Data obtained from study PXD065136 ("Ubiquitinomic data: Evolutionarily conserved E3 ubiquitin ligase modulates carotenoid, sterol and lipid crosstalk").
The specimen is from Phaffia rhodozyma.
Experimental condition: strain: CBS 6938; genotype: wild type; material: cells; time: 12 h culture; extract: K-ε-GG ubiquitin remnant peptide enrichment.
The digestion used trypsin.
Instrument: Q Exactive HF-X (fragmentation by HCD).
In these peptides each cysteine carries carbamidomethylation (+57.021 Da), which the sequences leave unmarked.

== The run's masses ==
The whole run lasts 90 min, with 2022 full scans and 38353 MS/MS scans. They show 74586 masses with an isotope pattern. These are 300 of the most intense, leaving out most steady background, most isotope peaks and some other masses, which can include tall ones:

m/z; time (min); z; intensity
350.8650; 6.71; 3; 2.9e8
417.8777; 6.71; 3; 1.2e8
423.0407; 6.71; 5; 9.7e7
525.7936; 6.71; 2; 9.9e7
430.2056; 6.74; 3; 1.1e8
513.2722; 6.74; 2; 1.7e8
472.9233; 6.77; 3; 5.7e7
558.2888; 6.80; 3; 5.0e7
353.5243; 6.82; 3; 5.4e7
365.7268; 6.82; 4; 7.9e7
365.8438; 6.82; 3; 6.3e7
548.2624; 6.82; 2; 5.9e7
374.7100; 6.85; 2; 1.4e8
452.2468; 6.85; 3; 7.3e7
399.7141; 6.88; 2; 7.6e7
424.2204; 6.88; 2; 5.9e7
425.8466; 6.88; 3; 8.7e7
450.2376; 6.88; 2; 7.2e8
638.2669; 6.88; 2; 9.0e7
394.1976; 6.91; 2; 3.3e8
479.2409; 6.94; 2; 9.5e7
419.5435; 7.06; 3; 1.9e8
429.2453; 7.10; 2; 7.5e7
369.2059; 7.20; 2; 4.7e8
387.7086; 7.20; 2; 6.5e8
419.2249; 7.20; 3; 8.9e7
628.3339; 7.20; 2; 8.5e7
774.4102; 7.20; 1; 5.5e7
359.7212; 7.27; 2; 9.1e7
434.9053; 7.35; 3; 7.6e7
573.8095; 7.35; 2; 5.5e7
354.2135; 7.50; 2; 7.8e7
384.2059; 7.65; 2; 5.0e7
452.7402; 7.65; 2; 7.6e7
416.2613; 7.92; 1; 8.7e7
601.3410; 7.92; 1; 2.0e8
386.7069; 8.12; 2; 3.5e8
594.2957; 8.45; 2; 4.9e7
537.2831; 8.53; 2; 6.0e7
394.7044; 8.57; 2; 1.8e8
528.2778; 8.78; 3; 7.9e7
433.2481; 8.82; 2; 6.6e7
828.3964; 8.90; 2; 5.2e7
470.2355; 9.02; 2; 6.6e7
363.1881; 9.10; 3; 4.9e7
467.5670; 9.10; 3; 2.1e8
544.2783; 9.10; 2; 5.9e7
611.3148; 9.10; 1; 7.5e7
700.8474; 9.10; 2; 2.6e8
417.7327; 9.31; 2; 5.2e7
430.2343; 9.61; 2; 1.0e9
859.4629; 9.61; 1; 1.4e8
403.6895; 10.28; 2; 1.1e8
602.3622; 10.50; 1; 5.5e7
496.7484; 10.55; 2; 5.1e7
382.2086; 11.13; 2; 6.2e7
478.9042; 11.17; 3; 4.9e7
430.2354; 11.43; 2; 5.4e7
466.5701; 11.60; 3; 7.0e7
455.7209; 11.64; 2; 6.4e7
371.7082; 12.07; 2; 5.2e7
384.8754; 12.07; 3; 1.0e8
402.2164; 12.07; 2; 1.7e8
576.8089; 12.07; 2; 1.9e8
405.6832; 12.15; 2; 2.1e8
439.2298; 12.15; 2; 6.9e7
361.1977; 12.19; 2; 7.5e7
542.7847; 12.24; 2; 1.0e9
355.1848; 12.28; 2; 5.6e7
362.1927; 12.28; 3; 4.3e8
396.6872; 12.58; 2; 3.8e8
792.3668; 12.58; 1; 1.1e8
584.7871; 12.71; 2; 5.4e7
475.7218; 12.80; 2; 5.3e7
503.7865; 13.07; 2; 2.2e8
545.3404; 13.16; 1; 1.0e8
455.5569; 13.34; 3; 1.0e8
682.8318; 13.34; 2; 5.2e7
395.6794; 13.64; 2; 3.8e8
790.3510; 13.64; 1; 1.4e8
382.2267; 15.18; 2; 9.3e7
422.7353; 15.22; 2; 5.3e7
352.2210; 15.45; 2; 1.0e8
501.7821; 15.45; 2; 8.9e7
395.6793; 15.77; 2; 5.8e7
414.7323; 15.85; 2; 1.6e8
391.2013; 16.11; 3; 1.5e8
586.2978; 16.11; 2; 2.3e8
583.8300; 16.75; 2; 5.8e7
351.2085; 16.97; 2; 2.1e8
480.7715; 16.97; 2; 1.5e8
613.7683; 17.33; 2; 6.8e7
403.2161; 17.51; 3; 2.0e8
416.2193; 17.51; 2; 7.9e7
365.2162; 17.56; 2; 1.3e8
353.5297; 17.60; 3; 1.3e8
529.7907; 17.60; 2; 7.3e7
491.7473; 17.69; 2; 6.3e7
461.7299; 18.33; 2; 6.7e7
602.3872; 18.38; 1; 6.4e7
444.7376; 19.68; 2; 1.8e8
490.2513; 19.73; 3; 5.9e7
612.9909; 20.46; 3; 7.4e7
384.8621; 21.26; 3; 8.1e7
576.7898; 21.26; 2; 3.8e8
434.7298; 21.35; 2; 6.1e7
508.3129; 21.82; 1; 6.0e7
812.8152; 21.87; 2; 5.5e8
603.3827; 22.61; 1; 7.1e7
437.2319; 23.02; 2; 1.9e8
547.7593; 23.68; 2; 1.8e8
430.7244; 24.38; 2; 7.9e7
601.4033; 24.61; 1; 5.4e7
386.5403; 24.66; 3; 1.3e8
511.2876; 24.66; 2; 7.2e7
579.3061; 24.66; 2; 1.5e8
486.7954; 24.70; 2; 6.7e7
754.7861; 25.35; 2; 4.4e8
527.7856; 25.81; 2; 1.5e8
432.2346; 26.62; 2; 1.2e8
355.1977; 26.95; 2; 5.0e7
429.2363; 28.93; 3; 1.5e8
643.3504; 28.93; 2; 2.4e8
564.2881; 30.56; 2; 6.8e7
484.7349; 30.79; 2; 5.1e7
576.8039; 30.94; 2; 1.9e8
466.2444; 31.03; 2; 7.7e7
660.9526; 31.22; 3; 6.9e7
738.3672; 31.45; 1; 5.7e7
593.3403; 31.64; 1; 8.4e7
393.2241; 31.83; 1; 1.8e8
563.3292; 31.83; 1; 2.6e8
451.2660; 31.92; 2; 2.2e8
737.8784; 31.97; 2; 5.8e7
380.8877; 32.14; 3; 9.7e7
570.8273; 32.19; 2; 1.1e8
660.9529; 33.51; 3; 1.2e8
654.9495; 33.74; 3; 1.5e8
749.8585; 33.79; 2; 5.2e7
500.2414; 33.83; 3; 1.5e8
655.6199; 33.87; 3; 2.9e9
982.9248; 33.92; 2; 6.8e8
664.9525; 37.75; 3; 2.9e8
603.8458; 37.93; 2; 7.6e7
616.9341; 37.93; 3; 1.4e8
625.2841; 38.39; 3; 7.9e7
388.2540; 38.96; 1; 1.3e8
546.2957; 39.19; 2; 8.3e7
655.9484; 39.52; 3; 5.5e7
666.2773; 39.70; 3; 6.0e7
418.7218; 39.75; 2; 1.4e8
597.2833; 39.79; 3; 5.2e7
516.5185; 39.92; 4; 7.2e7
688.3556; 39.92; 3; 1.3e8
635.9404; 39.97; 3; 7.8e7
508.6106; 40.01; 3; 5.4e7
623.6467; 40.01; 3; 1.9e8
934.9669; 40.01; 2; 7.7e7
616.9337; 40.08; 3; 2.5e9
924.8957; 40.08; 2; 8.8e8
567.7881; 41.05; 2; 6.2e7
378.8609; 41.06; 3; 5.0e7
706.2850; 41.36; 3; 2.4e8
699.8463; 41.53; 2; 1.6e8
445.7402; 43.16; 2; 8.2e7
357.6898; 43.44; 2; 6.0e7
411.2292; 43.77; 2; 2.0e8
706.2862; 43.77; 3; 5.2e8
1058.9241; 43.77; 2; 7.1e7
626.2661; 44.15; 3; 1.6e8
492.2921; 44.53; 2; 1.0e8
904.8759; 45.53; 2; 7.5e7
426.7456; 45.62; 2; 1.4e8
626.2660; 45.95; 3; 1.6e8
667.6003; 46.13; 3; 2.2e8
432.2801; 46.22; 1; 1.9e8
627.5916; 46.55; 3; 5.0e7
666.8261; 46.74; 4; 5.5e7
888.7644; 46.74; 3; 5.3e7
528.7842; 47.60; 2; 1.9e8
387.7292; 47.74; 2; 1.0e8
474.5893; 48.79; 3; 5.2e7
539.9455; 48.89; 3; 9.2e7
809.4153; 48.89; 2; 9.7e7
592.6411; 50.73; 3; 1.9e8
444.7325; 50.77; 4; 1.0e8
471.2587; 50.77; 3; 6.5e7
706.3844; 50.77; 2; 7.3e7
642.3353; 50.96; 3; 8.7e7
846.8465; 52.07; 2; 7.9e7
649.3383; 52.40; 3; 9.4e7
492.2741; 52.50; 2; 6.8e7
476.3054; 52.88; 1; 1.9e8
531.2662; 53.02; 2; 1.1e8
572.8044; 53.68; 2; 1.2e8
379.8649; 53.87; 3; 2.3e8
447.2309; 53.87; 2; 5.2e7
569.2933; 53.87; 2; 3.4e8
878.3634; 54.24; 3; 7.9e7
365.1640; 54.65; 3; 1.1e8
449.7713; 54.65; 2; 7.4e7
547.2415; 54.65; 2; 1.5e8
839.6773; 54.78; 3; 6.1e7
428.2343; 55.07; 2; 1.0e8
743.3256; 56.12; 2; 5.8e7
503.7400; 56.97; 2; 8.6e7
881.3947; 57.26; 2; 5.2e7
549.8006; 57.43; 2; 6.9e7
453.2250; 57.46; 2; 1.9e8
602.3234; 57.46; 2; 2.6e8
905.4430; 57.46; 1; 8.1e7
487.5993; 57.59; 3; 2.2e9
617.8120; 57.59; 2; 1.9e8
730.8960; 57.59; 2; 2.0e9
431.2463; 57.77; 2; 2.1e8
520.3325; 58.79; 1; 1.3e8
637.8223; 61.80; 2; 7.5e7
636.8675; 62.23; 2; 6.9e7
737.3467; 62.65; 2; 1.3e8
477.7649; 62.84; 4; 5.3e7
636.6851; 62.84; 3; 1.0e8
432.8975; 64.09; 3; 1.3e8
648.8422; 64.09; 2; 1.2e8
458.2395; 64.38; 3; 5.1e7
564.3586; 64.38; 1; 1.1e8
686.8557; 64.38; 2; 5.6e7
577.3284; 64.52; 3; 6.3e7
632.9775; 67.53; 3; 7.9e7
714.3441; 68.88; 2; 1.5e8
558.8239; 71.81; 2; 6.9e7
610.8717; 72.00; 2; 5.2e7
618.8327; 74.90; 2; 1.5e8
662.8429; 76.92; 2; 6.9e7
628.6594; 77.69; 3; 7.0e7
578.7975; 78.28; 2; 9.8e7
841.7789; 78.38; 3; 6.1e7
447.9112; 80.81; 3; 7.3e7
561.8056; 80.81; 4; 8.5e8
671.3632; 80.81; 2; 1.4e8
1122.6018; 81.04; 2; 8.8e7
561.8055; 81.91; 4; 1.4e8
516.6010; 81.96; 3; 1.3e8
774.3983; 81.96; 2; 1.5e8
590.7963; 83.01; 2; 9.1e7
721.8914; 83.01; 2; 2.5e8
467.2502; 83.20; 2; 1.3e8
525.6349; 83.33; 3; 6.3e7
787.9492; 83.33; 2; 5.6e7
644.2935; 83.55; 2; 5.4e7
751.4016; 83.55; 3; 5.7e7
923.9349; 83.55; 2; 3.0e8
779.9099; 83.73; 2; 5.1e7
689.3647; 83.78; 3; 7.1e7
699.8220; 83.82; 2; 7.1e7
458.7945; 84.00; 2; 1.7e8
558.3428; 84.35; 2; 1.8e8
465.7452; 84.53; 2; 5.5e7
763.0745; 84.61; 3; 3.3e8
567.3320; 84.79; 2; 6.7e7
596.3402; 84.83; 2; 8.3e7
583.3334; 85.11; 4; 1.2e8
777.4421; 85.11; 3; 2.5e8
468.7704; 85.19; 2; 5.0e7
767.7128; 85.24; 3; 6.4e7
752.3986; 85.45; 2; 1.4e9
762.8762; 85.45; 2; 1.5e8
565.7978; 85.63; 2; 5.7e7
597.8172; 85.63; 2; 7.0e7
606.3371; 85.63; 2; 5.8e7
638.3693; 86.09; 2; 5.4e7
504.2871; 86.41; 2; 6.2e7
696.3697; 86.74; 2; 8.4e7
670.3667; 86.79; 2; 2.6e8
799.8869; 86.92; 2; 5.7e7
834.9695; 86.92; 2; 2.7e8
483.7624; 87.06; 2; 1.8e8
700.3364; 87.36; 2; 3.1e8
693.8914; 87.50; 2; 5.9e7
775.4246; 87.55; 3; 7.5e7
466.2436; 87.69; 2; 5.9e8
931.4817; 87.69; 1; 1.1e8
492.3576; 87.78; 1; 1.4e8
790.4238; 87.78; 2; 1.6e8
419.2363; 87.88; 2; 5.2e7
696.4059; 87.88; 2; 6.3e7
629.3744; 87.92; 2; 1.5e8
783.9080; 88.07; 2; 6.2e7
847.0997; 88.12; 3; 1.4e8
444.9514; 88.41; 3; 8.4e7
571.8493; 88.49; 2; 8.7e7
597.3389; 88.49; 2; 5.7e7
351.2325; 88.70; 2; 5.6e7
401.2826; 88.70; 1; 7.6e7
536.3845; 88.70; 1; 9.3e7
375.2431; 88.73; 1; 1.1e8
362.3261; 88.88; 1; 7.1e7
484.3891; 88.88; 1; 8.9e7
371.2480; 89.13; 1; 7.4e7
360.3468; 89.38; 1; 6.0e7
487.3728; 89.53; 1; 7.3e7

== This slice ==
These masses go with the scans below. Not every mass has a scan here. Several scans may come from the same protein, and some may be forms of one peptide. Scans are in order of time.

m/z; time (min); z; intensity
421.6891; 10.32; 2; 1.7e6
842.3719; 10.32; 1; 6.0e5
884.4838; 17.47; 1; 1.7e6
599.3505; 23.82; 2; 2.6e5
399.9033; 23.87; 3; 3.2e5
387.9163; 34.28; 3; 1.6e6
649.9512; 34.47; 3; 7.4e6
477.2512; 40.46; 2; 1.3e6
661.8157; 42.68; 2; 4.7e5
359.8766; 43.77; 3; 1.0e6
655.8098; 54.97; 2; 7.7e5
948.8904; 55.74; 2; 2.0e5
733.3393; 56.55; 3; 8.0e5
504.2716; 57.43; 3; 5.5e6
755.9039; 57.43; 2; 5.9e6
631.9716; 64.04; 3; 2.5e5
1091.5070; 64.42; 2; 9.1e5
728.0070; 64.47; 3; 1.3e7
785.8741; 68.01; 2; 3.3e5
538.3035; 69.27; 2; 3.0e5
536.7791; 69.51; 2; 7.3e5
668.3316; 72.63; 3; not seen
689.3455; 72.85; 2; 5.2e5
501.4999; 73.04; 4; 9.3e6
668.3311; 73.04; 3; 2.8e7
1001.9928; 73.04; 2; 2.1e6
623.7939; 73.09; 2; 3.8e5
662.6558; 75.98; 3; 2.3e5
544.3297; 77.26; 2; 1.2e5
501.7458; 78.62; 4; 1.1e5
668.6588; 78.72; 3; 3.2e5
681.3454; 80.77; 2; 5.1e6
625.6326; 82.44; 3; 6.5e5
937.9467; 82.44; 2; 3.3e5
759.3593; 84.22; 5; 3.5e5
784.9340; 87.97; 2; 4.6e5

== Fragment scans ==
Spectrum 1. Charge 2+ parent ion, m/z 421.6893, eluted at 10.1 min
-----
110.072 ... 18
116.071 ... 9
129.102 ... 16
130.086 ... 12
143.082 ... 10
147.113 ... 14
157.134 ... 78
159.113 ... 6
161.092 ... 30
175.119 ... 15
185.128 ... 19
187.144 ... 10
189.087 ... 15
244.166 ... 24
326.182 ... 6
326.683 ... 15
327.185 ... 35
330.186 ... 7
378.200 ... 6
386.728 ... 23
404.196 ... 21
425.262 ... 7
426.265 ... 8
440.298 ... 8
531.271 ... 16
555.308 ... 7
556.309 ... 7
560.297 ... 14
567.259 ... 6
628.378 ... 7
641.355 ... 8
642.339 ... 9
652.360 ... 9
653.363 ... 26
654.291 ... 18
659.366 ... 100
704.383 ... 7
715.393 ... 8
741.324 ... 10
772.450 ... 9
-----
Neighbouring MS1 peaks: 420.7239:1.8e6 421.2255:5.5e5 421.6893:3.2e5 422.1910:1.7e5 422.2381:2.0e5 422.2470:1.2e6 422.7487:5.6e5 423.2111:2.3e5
Proposed peptides:
1. TSSYCPK | 99%
Ions assigned:
161.092  a(2)
244.166  y(2)
404.196  y(3)
654.291  y(5)
129.102  y(1)-H2O
189.087  b(2)
147.113  y(1)
130.086  y(1)-NH3
741.324  y(6)
567.259  y(4)
Further peaks fit a co-eluting peptide: AIVRPCK, charge 2, m/z 422.25; its peaks: b(2) 185.128, b(4) 440.298, y(4) 560.297, y(5) 659.366, y(6) 772.450

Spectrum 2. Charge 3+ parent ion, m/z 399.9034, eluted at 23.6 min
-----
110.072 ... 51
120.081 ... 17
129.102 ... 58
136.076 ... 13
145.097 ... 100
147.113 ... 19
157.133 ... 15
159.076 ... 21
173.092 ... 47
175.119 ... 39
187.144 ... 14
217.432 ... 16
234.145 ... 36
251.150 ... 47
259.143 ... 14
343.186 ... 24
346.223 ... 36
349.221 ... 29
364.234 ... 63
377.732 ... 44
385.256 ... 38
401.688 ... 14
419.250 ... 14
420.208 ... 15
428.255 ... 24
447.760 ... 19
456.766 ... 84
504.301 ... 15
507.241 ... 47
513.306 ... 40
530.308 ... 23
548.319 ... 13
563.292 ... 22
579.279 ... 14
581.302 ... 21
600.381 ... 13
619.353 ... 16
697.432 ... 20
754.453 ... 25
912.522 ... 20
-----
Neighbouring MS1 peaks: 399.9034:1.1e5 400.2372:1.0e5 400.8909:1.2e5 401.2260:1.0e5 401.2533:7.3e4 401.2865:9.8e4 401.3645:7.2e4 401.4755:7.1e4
Proposed peptides:
1. TAIGTGPSKPLR | 99%
Ions assigned:
145.097  a(2)
456.766  y(9)(2+)
173.092  b(2)
377.732  y(7)(2+)
513.306  y(10)(2+)
175.119  y(1)
385.256  y(3)
349.221  y(6)(2+)
754.453  y(7)
428.255  y(8)(2+)
159.076  internal-GT
912.522  y(9)
697.432  y(6)
447.760  y(9)-H2O(2+)
504.301  y(10)-H2O(2+)
419.250  y(8)-H2O(2+)
600.381  y(5)

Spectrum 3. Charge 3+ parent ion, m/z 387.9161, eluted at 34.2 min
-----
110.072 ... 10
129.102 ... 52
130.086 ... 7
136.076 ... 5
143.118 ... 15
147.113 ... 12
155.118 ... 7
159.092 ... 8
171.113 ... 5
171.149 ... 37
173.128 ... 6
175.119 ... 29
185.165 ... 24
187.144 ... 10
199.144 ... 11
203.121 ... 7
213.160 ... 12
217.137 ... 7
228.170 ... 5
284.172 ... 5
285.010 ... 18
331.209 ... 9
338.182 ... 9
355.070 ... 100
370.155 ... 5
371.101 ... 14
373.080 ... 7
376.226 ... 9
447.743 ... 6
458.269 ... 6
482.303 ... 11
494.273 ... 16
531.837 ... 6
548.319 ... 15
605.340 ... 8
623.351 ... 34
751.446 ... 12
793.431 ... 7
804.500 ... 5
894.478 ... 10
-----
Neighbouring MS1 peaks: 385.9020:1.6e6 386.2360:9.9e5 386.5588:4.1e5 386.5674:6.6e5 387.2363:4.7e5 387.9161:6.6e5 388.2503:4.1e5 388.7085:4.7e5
Proposed peptides:
1. VVLVKPELHK | 99%
Ions assigned:
129.102  y(1)-H2O
171.149  a(2)
623.351  y(5)
147.113  y(1)
751.446  y(6)
199.144  b(2)
482.303  y(8)(2+)
110.072  imm. H
376.226  y(6)(2+)
605.340  y(5)-H2O
130.086  y(1)-NH3
531.837  y(9)(2+)
284.172  y(2)

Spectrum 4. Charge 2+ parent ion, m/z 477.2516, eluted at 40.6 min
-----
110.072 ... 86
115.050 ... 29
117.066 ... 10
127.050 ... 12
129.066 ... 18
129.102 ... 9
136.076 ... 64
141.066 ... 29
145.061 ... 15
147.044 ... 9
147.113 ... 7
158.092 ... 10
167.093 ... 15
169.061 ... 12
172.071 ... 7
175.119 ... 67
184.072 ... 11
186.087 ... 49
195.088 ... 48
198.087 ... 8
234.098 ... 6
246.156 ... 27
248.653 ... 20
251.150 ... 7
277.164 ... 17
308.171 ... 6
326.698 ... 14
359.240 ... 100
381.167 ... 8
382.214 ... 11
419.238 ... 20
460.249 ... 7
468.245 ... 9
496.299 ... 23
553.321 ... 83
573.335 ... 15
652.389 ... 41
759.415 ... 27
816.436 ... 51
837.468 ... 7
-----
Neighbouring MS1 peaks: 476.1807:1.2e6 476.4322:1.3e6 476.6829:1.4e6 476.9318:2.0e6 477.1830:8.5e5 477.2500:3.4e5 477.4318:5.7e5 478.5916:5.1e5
Proposed peptides:
1. HGWLVADR | 99%
Ions assigned:
110.072  imm. H
175.119  y(1)
816.436  y(7)
195.088  b(2)
759.415  y(6)
167.093  a(2)
573.335  y(5)
158.092  y(1)-NH3
468.245  p-H2O(2+)
381.167  b(3)
460.249  y(4)

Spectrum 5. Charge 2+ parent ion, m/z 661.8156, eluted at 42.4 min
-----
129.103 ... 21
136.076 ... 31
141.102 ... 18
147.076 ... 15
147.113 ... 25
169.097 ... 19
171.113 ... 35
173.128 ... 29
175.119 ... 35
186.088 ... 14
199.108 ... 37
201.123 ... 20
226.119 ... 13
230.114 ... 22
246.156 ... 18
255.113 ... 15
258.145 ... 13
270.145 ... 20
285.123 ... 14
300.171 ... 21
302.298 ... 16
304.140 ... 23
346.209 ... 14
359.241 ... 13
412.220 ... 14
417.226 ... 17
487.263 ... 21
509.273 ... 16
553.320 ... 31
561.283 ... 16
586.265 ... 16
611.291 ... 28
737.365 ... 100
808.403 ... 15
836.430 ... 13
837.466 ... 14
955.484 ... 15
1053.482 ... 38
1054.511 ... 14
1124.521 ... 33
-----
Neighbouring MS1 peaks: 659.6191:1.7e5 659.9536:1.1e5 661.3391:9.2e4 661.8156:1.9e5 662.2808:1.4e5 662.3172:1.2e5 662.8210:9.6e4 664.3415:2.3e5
Proposed peptides:
1. TPAGCVPMYAQK | 99%
Ions assigned:
737.365  y(6)
1053.482  y(9)
199.108  b(2)
171.113  a(2)
1124.521  y(10)
136.076  imm. Y
611.291  y(11)(2+)
147.113  y(1)
129.103  y(1)-H2O
270.145  b(3)
169.097  internal-PA
141.102  internal-PA-CO
586.265  b(6)
509.273  y(4)
346.209  y(3)
836.430  y(7)
258.145  y(2)-NH3
226.119  internal-PAG

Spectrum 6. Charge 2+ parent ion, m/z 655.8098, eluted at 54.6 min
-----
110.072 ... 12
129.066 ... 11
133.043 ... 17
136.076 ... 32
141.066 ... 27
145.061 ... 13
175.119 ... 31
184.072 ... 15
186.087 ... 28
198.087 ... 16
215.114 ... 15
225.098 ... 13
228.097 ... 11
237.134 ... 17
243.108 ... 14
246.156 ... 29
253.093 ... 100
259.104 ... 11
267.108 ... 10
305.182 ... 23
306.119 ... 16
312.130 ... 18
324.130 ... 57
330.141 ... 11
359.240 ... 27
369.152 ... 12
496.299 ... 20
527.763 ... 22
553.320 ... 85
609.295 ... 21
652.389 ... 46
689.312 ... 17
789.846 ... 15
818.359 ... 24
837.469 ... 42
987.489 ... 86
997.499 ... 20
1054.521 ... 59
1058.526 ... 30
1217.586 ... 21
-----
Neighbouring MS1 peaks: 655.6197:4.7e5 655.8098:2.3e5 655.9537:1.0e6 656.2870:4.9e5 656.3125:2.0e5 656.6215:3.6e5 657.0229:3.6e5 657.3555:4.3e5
Proposed peptides:
1. DHAPEASELWR | 55%
2. another sequence or form | 45%
Ions assigned:
253.093  b(2)
987.489  y(8)
324.130  b(3)
175.119  y(1)
1058.526  y(9)
306.119  b(3)-H2O
225.098  a(2)
110.072  imm. H
Further peaks fit a co-eluting peptide: GGAGSGGGSCYGCGQVGHLAR, charge 3, m/z 655.62; its peaks: b(3) 186.087, b(4) 243.108, y(2) 246.156, b(5) 330.141, y(3) 359.240, y(4) 496.299, y(5) 553.320, y(6) 652.389, y(8) 837.469, y(9) 997.499, y(10) 1054.521, y(11) 1217.586

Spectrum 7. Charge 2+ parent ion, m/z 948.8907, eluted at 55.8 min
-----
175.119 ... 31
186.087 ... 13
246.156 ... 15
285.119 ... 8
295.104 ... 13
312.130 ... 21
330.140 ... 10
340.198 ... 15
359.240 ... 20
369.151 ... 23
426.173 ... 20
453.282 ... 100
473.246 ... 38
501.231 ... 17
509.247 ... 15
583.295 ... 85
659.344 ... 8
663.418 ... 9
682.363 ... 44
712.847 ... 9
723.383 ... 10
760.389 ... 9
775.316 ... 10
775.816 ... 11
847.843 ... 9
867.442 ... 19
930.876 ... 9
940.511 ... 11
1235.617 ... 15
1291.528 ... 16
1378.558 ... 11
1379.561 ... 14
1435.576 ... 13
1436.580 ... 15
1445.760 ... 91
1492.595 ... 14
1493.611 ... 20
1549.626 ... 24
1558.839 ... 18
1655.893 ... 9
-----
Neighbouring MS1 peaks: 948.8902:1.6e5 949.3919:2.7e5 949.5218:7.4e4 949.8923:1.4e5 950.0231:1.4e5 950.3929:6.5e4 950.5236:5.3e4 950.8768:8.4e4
Proposed peptides: unidentified

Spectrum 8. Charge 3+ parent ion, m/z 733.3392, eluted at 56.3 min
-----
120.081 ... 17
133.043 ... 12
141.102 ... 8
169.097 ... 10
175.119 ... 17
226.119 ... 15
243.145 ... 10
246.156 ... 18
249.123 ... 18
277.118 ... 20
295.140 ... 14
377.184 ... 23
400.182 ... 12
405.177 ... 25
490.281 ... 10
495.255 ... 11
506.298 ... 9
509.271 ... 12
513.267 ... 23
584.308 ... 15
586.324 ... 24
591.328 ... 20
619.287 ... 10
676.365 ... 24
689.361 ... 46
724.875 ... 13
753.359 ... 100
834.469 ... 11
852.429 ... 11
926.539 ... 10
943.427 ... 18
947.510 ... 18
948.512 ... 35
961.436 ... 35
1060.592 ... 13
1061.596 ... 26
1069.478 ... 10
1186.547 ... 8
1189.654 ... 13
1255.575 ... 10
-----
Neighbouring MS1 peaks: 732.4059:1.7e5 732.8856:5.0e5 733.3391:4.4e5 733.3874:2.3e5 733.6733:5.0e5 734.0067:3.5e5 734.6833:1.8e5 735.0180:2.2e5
Proposed peptides:
1. SSNSVHTFTPAGCVPM[+15.9949]YAQK | 90%
Ions assigned:
753.359  y(6)
689.361  y(6)-CH4SO
961.436  b(9)
377.184  y(6)(2+)
943.427  b(9)-H2O
120.081  imm. F
226.119  internal-PAG
133.043  imm. C(cam)
509.271  y(4)
852.429  y(7)
1069.478  y(9)
619.287  y(11)(2+)
1186.547  b(12)

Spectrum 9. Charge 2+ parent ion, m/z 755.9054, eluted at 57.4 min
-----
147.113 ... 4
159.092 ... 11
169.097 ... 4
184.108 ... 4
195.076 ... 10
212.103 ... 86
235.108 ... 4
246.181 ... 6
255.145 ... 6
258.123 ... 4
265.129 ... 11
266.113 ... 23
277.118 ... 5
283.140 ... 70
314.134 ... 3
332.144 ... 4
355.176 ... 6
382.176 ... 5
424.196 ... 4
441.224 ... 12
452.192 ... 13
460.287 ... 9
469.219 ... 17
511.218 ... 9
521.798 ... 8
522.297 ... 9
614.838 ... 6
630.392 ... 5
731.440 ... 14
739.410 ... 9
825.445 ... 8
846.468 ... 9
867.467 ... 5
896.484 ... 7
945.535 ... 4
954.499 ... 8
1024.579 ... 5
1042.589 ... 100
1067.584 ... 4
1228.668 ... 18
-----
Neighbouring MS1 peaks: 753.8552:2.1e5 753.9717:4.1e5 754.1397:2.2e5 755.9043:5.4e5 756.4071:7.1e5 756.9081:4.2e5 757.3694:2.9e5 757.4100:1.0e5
Proposed peptides:
1. NPAWPVDTGLK[+114.0429]AK | 95%
Ions assigned:
1042.589  y(9)
212.103  b(2)
283.140  b(3)
266.113  b(3)-NH3
1228.668  y(10)
469.219  b(4)
731.440  y(6)
452.192  b(4)-NH3
441.224  a(4)
265.129  b(3)-H2O
159.092  imm. W
195.076  b(2)-NH3
846.468  y(7)
460.287  y(3)
522.297  y(9)(2+) isotope
521.798  y(9)(2+)
355.176  internal-PAW
614.838  y(10)(2+)
255.145  a(3)
1024.579  y(9)-H2O
630.392  y(5)
945.535  y(8)
258.123  internal-AW
147.113  y(1)
169.097  internal-PA
184.108  a(2)

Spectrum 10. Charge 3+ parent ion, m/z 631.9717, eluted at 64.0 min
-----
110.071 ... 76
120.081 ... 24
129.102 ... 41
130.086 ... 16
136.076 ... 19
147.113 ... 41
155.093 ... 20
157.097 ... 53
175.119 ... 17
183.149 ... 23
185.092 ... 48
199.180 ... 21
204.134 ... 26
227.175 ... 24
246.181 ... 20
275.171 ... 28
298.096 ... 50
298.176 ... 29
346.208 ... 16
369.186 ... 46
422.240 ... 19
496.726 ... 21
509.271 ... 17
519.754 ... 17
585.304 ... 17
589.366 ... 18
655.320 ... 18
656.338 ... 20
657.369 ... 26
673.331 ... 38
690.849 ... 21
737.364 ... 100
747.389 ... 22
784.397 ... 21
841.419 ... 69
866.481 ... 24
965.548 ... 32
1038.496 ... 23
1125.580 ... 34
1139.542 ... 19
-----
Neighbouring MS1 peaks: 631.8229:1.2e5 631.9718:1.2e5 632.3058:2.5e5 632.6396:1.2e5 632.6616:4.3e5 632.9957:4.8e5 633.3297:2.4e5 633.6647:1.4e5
Relative to scan 5, the neutral mass is about 571.28 Da heavier. Shared peaks include that scan's y(1), y(3), y(4) and y(6). Moved by the same mass: scan 5's b(3) to 841.419 (b(8) here).
Proposed peptides:
1. SVHTFTPAGCVPMYAQK | 90%
Ions assigned:
737.364  y(6)
110.071  imm. H
841.419  b(8)
369.186  y(6)(2+)
147.113  y(1)
129.102  y(1)-H2O
673.331  b(6)
275.171  y(2)
120.081  imm. F
136.076  imm. Y
655.320  b(6)-H2O
509.271  y(4)
346.208  y(3)
130.086  y(1)-NH3

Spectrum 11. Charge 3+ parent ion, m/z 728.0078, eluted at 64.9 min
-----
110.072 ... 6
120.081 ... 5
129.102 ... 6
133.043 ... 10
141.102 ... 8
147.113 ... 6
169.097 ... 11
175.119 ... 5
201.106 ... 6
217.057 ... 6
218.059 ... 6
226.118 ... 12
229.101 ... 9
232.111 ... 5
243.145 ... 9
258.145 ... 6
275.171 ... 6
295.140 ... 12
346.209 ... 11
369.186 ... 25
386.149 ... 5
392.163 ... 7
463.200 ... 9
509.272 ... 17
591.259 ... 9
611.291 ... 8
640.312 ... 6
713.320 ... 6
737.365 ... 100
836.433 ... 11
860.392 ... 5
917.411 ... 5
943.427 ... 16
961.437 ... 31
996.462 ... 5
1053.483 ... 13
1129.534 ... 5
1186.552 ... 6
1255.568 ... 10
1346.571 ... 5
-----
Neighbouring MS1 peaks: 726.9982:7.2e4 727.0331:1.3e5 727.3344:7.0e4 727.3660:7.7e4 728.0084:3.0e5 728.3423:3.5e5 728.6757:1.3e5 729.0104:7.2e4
Relative to scan 8, the neutral mass is about 15.99 Da lighter. The peaks in common include that scan's b(9), b(12) and y(4). Moved by the same mass, divided by the ion's charge: that scan's y(6) to 737.365, y(6)(2+) to 369.186, y(7) to 836.433, y(9) to 1053.483, y(11)(2+) to 611.291.
Proposed peptides:
1. SSNSVHTFTPAGCVPMYAQK | 99%
Ions assigned:
737.365  y(6)
961.437  b(9)
369.186  y(6)(2+)
509.272  y(4)
943.427  b(9)-H2O
1053.483  y(9)
226.118  internal-PAG
169.097  internal-PA
836.433  y(7)
346.209  y(3)
133.043  imm. C(cam)
591.259  internal-PMYAQ
229.101  internal-PM
463.200  internal-PMYA
611.291  y(11)(2+)
141.102  internal-PA-CO
392.163  internal-PMY
713.320  b(7)
258.145  y(2)-NH3
201.106  internal-PM-CO
275.171  y(2)
640.312  y(5)
1186.552  b(12)
218.059  internal-GC
129.102  y(1)-H2O
110.072  imm. H
147.113  y(1)
1129.534  b(11)
386.149  internal-PAGC
860.392  b(8)
996.462  y(8)
120.081  imm. F
1346.571  b(13)

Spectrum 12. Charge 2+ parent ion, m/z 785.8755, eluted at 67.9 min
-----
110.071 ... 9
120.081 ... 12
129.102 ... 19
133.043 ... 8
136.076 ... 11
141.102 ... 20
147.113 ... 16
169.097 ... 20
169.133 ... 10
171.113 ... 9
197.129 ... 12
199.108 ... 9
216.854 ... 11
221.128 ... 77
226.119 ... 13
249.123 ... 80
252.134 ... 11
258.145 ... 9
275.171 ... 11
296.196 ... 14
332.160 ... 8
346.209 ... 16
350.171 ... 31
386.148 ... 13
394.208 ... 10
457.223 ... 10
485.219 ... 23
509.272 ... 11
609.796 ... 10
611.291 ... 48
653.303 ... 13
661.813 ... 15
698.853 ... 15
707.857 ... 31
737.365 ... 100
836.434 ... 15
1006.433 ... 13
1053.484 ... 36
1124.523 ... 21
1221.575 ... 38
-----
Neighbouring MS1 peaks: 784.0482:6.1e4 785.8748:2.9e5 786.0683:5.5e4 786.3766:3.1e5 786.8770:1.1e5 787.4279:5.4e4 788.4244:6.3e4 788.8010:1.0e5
Against scan 5, the neutral mass is about 248.12 Da heavier. Shared peaks include that scan's y(1), y(3), y(4), y(6), y(7), y(9), y(10) and y(11)(2+).
Proposed peptides:
1. TFTPAGCVPMYAQK | 99%
Ions assigned:
737.365  y(6)
249.123  b(2)
221.128  a(2)
611.291  y(11)(2+)
1221.575  y(11)
1053.484  y(9)
350.171  b(3)
485.219  internal-PAGCV
1124.523  y(10)
141.102  internal-PA-CO
169.097  internal-PA
129.102  y(1)-H2O
147.113  y(1)
346.209  y(3)
661.813  y(12)(2+)
836.434  y(7)
386.148  internal-PAGC
226.119  internal-PAG
653.303  y(12)-NH3(2+)
120.081  imm. F
197.129  internal-VP
136.076  imm. Y
509.272  y(4)
275.171  y(2)
169.133  internal-VP-CO
199.108  internal-TP
258.145  y(2)-NH3
171.113  internal-TP-CO
332.160  b(3)-H2O
133.043  imm. C(cam)

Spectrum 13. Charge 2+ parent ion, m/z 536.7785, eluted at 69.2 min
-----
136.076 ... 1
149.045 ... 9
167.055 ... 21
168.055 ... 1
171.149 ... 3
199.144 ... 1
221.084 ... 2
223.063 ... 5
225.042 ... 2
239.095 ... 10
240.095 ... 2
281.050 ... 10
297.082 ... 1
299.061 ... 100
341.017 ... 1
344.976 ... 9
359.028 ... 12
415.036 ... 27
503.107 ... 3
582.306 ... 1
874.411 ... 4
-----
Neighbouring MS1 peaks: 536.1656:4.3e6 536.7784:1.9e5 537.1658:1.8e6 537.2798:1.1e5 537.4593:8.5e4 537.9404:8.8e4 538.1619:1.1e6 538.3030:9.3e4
Proposed peptides:
1. VVYEYMLR | 90%
Ions assigned:
874.411  y(6)
171.149  a(2)
582.306  y(4)
136.076  imm. Y
199.144  b(2)

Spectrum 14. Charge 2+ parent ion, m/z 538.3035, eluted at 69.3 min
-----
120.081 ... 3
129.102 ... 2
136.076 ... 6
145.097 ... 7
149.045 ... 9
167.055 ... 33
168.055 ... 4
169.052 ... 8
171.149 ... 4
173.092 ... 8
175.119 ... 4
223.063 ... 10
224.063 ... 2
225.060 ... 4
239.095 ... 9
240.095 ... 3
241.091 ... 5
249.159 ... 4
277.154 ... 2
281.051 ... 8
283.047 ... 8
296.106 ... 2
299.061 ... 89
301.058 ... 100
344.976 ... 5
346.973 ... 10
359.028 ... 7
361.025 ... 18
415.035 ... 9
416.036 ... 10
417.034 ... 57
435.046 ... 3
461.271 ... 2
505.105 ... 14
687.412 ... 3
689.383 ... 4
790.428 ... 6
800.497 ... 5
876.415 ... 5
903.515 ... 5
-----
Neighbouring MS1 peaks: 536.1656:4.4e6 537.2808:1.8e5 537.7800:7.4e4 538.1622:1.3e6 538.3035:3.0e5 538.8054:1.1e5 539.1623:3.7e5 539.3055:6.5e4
Proposed peptides:
1. TALTDLSNLK | 90%
Ions assigned:
173.092  b(2)
145.097  a(2)
790.428  y(7)
903.515  y(8)
689.383  y(6)
461.271  y(4)
129.102  y(1)-H2O

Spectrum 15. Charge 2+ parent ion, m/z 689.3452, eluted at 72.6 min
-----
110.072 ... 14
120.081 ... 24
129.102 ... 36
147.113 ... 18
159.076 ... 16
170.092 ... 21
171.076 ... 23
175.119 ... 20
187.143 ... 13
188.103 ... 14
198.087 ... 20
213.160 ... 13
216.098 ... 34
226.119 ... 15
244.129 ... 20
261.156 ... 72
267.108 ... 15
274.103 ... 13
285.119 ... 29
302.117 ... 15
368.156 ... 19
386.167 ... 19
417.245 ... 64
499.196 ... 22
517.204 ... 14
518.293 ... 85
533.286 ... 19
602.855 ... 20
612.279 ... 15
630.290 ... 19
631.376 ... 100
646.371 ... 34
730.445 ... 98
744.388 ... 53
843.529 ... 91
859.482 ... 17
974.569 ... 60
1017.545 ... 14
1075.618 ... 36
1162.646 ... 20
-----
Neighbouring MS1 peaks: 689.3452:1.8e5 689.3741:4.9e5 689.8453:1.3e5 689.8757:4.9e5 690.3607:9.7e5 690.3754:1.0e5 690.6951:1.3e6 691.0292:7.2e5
Proposed peptides:
1. TGDSGTNVLMNLR | 90%
Ions assigned:
646.371  y(5)
175.119  y(1)
533.286  y(4)
859.482  y(7)
159.076  b(2)
1017.545  y(9)
274.103  b(3)
Further peaks fit a co-eluting peptide: GGTSTMLVLTGVNK, charge 2, m/z 689.37; its peaks: y(1) 147.113, b(3) 216.098, y(2) 261.156, y(4) 417.245, y(5) 518.293, y(6) 631.376, y(7) 730.445, y(8) 843.529, y(9) 974.569, y(10) 1075.618, y(11) 1162.646

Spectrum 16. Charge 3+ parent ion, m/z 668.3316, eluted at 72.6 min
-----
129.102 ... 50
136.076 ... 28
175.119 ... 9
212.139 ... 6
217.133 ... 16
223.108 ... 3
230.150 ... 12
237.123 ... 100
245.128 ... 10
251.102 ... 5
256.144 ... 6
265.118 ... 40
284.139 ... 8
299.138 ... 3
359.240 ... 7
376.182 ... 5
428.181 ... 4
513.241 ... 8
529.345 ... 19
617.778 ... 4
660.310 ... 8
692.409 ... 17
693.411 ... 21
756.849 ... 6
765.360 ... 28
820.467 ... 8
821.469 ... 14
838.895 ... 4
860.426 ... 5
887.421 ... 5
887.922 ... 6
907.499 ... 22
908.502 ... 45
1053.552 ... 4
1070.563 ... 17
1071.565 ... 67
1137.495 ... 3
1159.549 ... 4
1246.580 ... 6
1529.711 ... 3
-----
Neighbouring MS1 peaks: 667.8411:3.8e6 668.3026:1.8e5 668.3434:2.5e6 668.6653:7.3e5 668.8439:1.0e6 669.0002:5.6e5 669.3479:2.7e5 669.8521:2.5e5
Proposed peptides:
1. TKPFPWSGNQSLFHNDK | 99%
Ions assigned:
129.102  y(1)-H2O
765.360  y(13)(2+)
230.150  b(2)
660.310  y(5)
513.241  y(4)
887.922  y(15)(2+) isotope
1246.580  y(11)
756.849  y(13)-NH3(2+)
212.139  b(2)-H2O
376.182  y(3)
887.421  y(15)(2+)
860.426  y(7)
838.895  y(14)(2+)
1159.549  y(10)
1529.711  y(13)
Further peaks fit a co-eluting peptide: TYYSQYGLAIR, charge 2, m/z 667.84; its peaks: y(1) 175.119, b(2) 265.118, y(3) 359.240, b(3) 428.181, y(5) 529.345, y(6) 692.409, y(7) 820.467, y(8) 907.499, y(9) 1070.563

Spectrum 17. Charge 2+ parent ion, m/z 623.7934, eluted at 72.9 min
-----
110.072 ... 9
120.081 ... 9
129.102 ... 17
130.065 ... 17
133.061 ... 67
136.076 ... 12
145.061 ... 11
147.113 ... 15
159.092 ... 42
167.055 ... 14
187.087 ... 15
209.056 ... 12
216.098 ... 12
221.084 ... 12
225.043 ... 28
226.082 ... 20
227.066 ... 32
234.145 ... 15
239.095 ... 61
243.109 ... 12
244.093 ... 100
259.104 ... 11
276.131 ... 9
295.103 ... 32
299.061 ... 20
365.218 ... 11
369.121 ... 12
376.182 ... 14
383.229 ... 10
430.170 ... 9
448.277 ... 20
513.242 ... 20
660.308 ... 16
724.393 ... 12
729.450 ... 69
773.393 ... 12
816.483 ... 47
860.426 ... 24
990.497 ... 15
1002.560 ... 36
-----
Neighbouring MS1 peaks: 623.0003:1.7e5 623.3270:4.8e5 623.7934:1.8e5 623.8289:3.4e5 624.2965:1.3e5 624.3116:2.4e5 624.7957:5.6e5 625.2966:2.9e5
Compared with scan 16, the neutral mass is about 756.40 Da lighter. Recurring here: that scan's y(3), y(4), y(5) and y(7).
Proposed peptides:
1. SGNQSLFHNDK | 99%
Ions assigned:
860.426  y(7)
513.242  y(4)
129.102  y(1)-H2O
660.308  y(5)
147.113  y(1)
376.182  y(3)
773.393  y(6)
145.061  b(2)
259.104  b(3)
120.081  imm. F
110.072  imm. H

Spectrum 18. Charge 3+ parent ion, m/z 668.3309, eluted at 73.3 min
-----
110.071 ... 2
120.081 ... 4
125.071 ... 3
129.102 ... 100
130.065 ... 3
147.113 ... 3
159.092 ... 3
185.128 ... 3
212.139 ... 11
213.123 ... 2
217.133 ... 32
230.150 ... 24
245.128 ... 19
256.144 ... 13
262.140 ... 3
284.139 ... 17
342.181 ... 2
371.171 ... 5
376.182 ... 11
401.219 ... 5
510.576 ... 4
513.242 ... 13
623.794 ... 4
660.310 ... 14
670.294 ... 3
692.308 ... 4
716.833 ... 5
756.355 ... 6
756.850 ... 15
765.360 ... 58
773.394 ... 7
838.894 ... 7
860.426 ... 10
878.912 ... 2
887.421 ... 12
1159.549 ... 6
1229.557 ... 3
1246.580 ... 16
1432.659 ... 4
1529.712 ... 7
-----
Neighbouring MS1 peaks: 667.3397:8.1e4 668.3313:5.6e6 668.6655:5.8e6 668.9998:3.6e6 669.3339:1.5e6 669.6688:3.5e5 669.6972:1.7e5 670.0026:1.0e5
Same precursor as scan 16. The peaks in common include that scan's y(5), y(7), y(10), y(11), y(13), y(13)(2+), y(14)(2+) and y(15)(2+).
Proposed peptides:
1. TKPFPWSGNQSLFHNDK | 99%
Ions assigned:
129.102  y(1)-H2O
765.360  y(13)(2+)
217.133  internal-PF-CO
230.150  b(2)
245.128  internal-PF
284.139  internal-PW
1246.580  y(11)
756.850  y(13)-NH3(2+)
660.310  y(5)
513.242  y(4)
256.144  internal-PW-CO
887.421  y(15)(2+)
212.139  b(2)-H2O
376.182  y(3)
860.426  y(7)
1529.712  y(13)
838.894  y(14)(2+)
773.394  y(6)
1159.549  y(10)
716.833  y(12)(2+)
371.171  internal-PWS
120.081  imm. F
1432.659  y(12)
623.794  y(11)(2+)
1229.557  y(11)-NH3
159.092  imm. W
670.294  internal-PWSGNQ
262.140  y(2)
147.113  y(1)
878.912  y(15)-NH3(2+)
110.071  imm. H
213.123  b(2)-NH3
342.181  internal-PFP

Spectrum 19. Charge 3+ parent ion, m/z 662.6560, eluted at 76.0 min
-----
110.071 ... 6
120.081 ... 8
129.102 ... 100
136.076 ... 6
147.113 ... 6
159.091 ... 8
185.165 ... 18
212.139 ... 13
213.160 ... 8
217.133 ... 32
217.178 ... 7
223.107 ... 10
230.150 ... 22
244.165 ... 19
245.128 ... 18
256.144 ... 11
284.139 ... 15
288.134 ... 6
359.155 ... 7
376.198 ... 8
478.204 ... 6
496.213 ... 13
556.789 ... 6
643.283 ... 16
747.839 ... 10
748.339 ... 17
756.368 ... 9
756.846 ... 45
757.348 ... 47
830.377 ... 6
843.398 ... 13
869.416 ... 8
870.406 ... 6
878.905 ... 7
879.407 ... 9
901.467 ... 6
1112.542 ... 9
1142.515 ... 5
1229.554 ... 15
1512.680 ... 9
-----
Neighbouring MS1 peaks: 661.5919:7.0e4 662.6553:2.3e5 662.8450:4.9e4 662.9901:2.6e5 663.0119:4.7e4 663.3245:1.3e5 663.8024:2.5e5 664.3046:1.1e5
Compared with scan 18, this peptide measures about 17.02 Da lighter. The peaks in common include that scan's b(2) and y(1). Shifted by that mass: that scan's y(3) to 359.155, y(4) to 496.213, y(5) to 643.283, y(6) to 756.368, y(7) to 843.398.
Proposed peptides:
1. TKPFPWSGNQSLFHN[-17.0265]DK | 75%
2. another sequence or form | 25%
Ions assigned:
129.102  y(1)-H2O
757.348  y(13)(2+) isotope
756.846  y(13)(2+)
217.133  internal-PF-CO
230.150  b(2)
245.128  internal-PF
748.339  y(13)-NH3(2+)
643.283  y(5)
284.139  internal-PW
1229.554  y(11)
496.213  y(4)
212.139  b(2)-H2O
843.398  y(7)
256.144  internal-PW-CO
747.839  y(13)-H2O(2+)
756.368  y(6)
879.407  y(15)(2+) isotope
1512.680  y(13)
120.081  imm. F
159.091  imm. W
359.155  y(3)
878.905  y(15)(2+)
110.071  imm. H
147.113  y(1)
830.377  y(14)(2+)
478.204  y(4)-H2O
1142.515  y(10)

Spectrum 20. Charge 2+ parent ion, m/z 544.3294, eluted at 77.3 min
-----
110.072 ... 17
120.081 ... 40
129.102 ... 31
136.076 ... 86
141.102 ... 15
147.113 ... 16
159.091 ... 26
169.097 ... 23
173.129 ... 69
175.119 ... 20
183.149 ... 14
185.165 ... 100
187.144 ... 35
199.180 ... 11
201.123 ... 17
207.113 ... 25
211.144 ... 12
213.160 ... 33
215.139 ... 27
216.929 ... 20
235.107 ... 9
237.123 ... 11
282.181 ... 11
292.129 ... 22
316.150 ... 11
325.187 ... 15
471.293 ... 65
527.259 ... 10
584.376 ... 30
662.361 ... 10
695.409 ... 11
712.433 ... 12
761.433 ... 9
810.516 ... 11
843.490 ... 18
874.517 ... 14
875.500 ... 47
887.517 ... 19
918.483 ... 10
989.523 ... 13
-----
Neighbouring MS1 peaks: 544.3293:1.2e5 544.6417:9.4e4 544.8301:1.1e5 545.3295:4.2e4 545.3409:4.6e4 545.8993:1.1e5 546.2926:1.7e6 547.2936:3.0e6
Proposed peptides:
1. VIYQLPNLK | 95%
Ions assigned:
185.165  a(2)
136.076  imm. Y
471.293  y(4)
875.500  y(7)
213.160  b(2)
129.102  y(1)-H2O
584.376  y(5)
292.129  internal-YQ
147.113  y(1)
325.187  internal-LPN
183.149  internal-LP-CO
712.433  y(6)
211.144  internal-LP
695.409  y(6)-NH3

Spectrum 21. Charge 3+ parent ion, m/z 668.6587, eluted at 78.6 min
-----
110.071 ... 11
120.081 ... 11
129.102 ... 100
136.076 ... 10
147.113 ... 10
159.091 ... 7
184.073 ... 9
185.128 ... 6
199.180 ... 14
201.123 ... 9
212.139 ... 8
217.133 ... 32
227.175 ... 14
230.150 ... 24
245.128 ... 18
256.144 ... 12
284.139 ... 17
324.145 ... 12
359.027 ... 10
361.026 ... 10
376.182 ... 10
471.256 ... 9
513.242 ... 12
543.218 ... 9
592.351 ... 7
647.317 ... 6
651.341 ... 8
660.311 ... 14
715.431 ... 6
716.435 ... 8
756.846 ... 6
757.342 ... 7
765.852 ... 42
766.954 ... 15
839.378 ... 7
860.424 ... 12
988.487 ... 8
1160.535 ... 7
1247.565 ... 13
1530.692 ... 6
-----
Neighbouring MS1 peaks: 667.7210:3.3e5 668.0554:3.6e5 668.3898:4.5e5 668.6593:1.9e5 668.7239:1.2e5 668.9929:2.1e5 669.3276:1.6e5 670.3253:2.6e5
Relative to scan 16, the neutral mass is about 0.98 Da heavier. Shared peaks include scan 16's b(2), y(3), y(4), y(5) and y(7). Shifted by that mass, divided by the ion's charge: that scan's y(10) to 1160.535, y(11) to 1247.565, y(13) to 1530.692, y(13)(2+) to 765.852, y(14)(2+) to 839.378.
Proposed peptides:
1. TKPFPWSGN[+0.9840]QSLFHNDK | 95%
Ions assigned:
129.102  y(1)-H2O
765.852  y(13)(2+)
230.150  b(2)
660.311  y(5)
1247.565  y(11)
513.242  y(4)
860.424  y(7)
120.081  imm. F
110.071  imm. H
147.113  y(1)
376.182  y(3)
543.218  internal-PWSGN[+0.9840]
212.139  b(2)-H2O
988.487  y(8)
159.091  imm. W
1160.535  y(10)
839.378  y(14)(2+)
757.342  y(13)-NH3(2+)
756.846  y(13)-H2O(2+)
1530.692  y(13)

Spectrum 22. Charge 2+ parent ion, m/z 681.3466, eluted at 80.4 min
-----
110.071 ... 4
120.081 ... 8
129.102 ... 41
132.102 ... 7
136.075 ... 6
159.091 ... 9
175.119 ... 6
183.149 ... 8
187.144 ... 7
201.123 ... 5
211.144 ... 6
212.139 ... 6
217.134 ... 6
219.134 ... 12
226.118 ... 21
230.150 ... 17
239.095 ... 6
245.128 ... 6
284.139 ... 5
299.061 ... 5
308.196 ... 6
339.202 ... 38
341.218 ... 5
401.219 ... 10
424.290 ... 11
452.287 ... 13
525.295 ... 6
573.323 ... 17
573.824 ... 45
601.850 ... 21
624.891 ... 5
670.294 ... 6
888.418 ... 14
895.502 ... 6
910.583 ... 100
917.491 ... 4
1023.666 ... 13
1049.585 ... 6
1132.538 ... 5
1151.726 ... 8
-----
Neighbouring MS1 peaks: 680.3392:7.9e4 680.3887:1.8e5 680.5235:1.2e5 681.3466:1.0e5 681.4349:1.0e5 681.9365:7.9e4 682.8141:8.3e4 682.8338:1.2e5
Compared with scan 18, this peptide measures about 641.29 Da lighter. Recurring here: that scan's b(2). Shifted by that mass: scan 18's y(6) to 132.102 (y(1) here), y(7) to 219.134 (y(2) here), y(13) to 888.418 (y(8) here).
Proposed peptides:
1. TKPFPWSGNQSL | 80%
2. another sequence or form | 20%
Ions assigned:
230.150  b(2)
888.418  y(8)
219.134  y(2)
159.091  imm. W
120.081  imm. F
132.102  y(1)
212.139  b(2)-H2O
201.123  y(2)-H2O
1132.538  y(10)

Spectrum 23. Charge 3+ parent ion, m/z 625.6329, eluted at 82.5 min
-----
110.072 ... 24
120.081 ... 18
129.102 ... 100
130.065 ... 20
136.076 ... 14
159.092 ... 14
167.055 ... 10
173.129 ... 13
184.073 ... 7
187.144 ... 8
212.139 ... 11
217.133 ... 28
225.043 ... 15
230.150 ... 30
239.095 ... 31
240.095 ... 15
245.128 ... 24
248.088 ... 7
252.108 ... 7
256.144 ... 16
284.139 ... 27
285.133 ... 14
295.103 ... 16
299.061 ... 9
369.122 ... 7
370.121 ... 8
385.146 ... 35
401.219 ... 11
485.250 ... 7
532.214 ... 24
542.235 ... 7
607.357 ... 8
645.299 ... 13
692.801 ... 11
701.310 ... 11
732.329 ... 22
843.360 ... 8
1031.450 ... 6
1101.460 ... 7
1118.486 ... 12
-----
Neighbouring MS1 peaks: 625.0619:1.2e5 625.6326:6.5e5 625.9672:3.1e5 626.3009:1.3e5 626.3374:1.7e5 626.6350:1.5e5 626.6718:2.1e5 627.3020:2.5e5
Compared with scan 18, the neutral mass is about 128.09 Da lighter. The peaks in common include that scan's b(2). Moved by the same mass: that scan's y(3) to 248.088 (y(2) here), y(4) to 385.146 (y(3) here), y(5) to 532.214 (y(4) here), y(6) to 645.299 (y(5) here), y(7) to 732.329 (y(6) here).
Proposed peptides:
1. TKPFPWSGNQSLFHND | 99%
Ions assigned:
385.146  y(3)
230.150  b(2)
532.214  y(4)
110.072  imm. H
732.329  y(6)
120.081  imm. F
159.092  imm. W
645.299  y(5)
1118.486  y(10)
701.310  y(12)(2+)
212.139  b(2)-H2O
692.801  y(12)-NH3(2+)
843.360  y(7)-NH3
248.088  y(2)
184.073  y(3)-H2O(2+)
485.250  internal-SLFH
542.235  internal-PWSGN
1101.460  y(10)-NH3
1031.450  y(9)

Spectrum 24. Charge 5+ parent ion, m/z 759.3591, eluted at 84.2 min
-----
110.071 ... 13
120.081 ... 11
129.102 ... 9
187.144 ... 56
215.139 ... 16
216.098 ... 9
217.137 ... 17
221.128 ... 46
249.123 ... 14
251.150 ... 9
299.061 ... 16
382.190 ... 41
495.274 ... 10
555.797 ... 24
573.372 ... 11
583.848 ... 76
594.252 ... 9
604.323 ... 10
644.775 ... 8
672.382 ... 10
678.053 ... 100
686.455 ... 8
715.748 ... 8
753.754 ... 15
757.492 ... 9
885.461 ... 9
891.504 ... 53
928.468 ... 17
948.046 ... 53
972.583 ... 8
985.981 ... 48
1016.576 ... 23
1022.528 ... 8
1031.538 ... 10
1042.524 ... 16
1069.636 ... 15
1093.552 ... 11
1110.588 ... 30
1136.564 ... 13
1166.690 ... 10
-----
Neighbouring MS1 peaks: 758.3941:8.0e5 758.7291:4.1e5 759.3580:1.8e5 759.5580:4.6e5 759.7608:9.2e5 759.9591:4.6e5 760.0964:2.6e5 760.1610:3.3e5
Proposed peptides:
1. TFEQEHSGSTTTSQSTIDSSTEQSLKDLEESFKK | 60%
2. another sequence or form | 40%
Ions assigned:
985.981  y(17)(2+)
221.128  a(2)
928.468  y(16)(2+)
1042.524  y(18)(2+)
249.123  b(2)
1136.564  y(20)(2+)
110.071  imm. H
120.081  imm. F
129.102  y(1)-H2O
594.252  b(11)-H2O(2+)
644.775  b(12)-H2O(2+)

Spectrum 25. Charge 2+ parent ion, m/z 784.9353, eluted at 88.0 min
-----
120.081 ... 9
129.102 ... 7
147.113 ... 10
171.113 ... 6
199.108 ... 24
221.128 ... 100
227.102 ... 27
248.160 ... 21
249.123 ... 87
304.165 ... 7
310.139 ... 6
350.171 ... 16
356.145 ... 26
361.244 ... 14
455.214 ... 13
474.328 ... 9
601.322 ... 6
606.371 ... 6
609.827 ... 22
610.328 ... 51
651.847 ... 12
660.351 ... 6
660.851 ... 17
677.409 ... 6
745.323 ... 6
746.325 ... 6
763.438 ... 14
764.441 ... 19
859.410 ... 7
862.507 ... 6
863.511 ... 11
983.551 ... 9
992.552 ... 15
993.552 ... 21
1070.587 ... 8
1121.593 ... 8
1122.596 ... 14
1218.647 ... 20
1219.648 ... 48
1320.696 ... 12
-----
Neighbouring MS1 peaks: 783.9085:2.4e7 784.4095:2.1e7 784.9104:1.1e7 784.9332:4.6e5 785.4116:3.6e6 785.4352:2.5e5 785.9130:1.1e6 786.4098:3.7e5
Proposed peptides:
1. TGGVALSPGDLLDVVR | 60%
2. GLGEKTIIFSQFTK | 15%
3. another sequence or form | 25%
Ions assigned for the first candidate:
983.551  y(9)
1070.587  y(10)

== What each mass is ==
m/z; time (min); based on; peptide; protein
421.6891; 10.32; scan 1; TSSYCPK; Uncharacterized protein (A0A0F7SK87)
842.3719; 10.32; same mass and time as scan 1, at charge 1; TSSYCPK; Uncharacterized protein (A0A0F7SK87)
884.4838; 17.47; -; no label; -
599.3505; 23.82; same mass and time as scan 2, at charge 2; TAIGTGPSKPLR; Pericentrin/AKAP-450 centrosomal targeting domain (A0A0F7SRC3)
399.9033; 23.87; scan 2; TAIGTGPSKPLR; Pericentrin/AKAP-450 centrosomal targeting domain (A0A0F7SRC3)
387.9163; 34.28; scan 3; VVLVKPELHK; V-type proton ATPase subunit G (A0A0F7SI51)
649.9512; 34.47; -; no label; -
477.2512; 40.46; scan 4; HGWLVADR; Uncharacterized protein (A0A0F7SK87)
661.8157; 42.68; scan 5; TPAGCVPMYAQK; Cytochrome c oxidase, subunit VIa/COX13 (A0A0F7SHP4)
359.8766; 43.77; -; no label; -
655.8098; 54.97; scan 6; DHAPEASELWR (uncertain); Cytochrome c oxidase, subunit VIa/COX13 (A0A0F7SHP4), if the peptide is right
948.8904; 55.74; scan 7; no label; -
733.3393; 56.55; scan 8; SSNSVHTFTPAGCVPM[+15.9949]YAQK; Cytochrome c oxidase, subunit VIa/COX13 (A0A0F7SHP4)
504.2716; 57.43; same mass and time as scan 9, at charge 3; NPAWPVDTGLK[+114.0429]AK; Uncharacterized protein (A0A0F7SK87)
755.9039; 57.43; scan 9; NPAWPVDTGLK[+114.0429]AK; Uncharacterized protein (A0A0F7SK87)
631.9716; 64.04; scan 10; SVHTFTPAGCVPMYAQK; Cytochrome c oxidase, subunit VIa/COX13 (A0A0F7SHP4)
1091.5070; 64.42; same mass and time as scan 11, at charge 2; SSNSVHTFTPAGCVPMYAQK; Cytochrome c oxidase, subunit VIa/COX13 (A0A0F7SHP4)
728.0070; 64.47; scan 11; SSNSVHTFTPAGCVPMYAQK; Cytochrome c oxidase, subunit VIa/COX13 (A0A0F7SHP4)
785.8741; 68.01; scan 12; TFTPAGCVPMYAQK; Cytochrome c oxidase, subunit VIa/COX13 (A0A0F7SHP4)
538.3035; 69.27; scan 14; TALTDLSNLK; Pericentrin/AKAP-450 centrosomal targeting domain (A0A0F7SRC3)
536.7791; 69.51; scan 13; VVYEYMLR; Cytochrome c oxidase, subunit VIa/COX13 (A0A0F7SHP4)
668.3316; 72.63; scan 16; TKPFPWSGNQSLFHNDK; Cytochrome c oxidase, subunit VIa/COX13 (A0A0F7SHP4)
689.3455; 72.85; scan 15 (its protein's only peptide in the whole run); TGDSGTNVLMNLR; SNF2 family DNA-dependent ATPase (A0A0F7SN70) (rests on one peptide)
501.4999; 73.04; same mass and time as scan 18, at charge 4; TKPFPWSGNQSLFHNDK; Cytochrome c oxidase, subunit VIa/COX13 (A0A0F7SHP4)
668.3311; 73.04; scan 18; TKPFPWSGNQSLFHNDK; Cytochrome c oxidase, subunit VIa/COX13 (A0A0F7SHP4)
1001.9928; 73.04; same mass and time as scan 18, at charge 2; TKPFPWSGNQSLFHNDK; Cytochrome c oxidase, subunit VIa/COX13 (A0A0F7SHP4)
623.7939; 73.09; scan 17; SGNQSLFHNDK; Cytochrome c oxidase, subunit VIa/COX13 (A0A0F7SHP4)
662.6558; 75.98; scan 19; TKPFPWSGNQSLFHN[-17.0265]DK (uncertain); Cytochrome c oxidase, subunit VIa/COX13 (A0A0F7SHP4), if the peptide is right
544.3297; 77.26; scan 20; VIYQLPNLK; Uncharacterized protein (A0A0F7SK87)
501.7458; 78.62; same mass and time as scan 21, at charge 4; TKPFPWSGN[+0.9840]QSLFHNDK; Cytochrome c oxidase, subunit VIa/COX13 (A0A0F7SHP4)
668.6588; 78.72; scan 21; TKPFPWSGN[+0.9840]QSLFHNDK; Cytochrome c oxidase, subunit VIa/COX13 (A0A0F7SHP4)
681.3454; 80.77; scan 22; TKPFPWSGNQSL (uncertain); Cytochrome c oxidase, subunit VIa/COX13 (A0A0F7SHP4), if the peptide is right
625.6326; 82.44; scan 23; TKPFPWSGNQSLFHND; Cytochrome c oxidase, subunit VIa/COX13 (A0A0F7SHP4)
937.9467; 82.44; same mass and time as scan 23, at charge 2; TKPFPWSGNQSLFHND; Cytochrome c oxidase, subunit VIa/COX13 (A0A0F7SHP4)
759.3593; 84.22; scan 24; TFEQEHSGSTTTSQSTIDSSTEQSLKDLEESFKK (uncertain); V-type proton ATPase subunit G (A0A0F7SI51), if the peptide is right
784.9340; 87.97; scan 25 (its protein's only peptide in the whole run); TGGVALSPGDLLDVVR (uncertain); Exosomal 3'-5' exoribonuclease complex, subunit Rrp45 (A0A0F7SL08), if the peptide is right (rests on one peptide)

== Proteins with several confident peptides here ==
- Scans 1, 4, 9 and 20: 4 peptides of Uncharacterized protein (A0A0F7SK87, Phaffia rhodozyma). These scans cover residues 43-49, 126-134, 374-381 and 387-399 of its 425 residues.
- Scans 2 and 14: 2 peptides of Pericentrin/AKAP-450 centrosomal targeting domain (A0A0F7SRC3, Phaffia rhodozyma). These scans cover residues 1809-1818 and 1937-1948 of its 1948 residues.
- Scans 5, 8, 10, 11, 12, 13, 16, 17, 18, 21 and 23: 8 peptides of Cytochrome c oxidase, subunit VIa/COX13 (A0A0F7SHP4, Phaffia rhodozyma). These scans cover residues 22-41, 118-125 and 127-143 of its 154 residues. Scans 6, 19 and 22 may belong here too.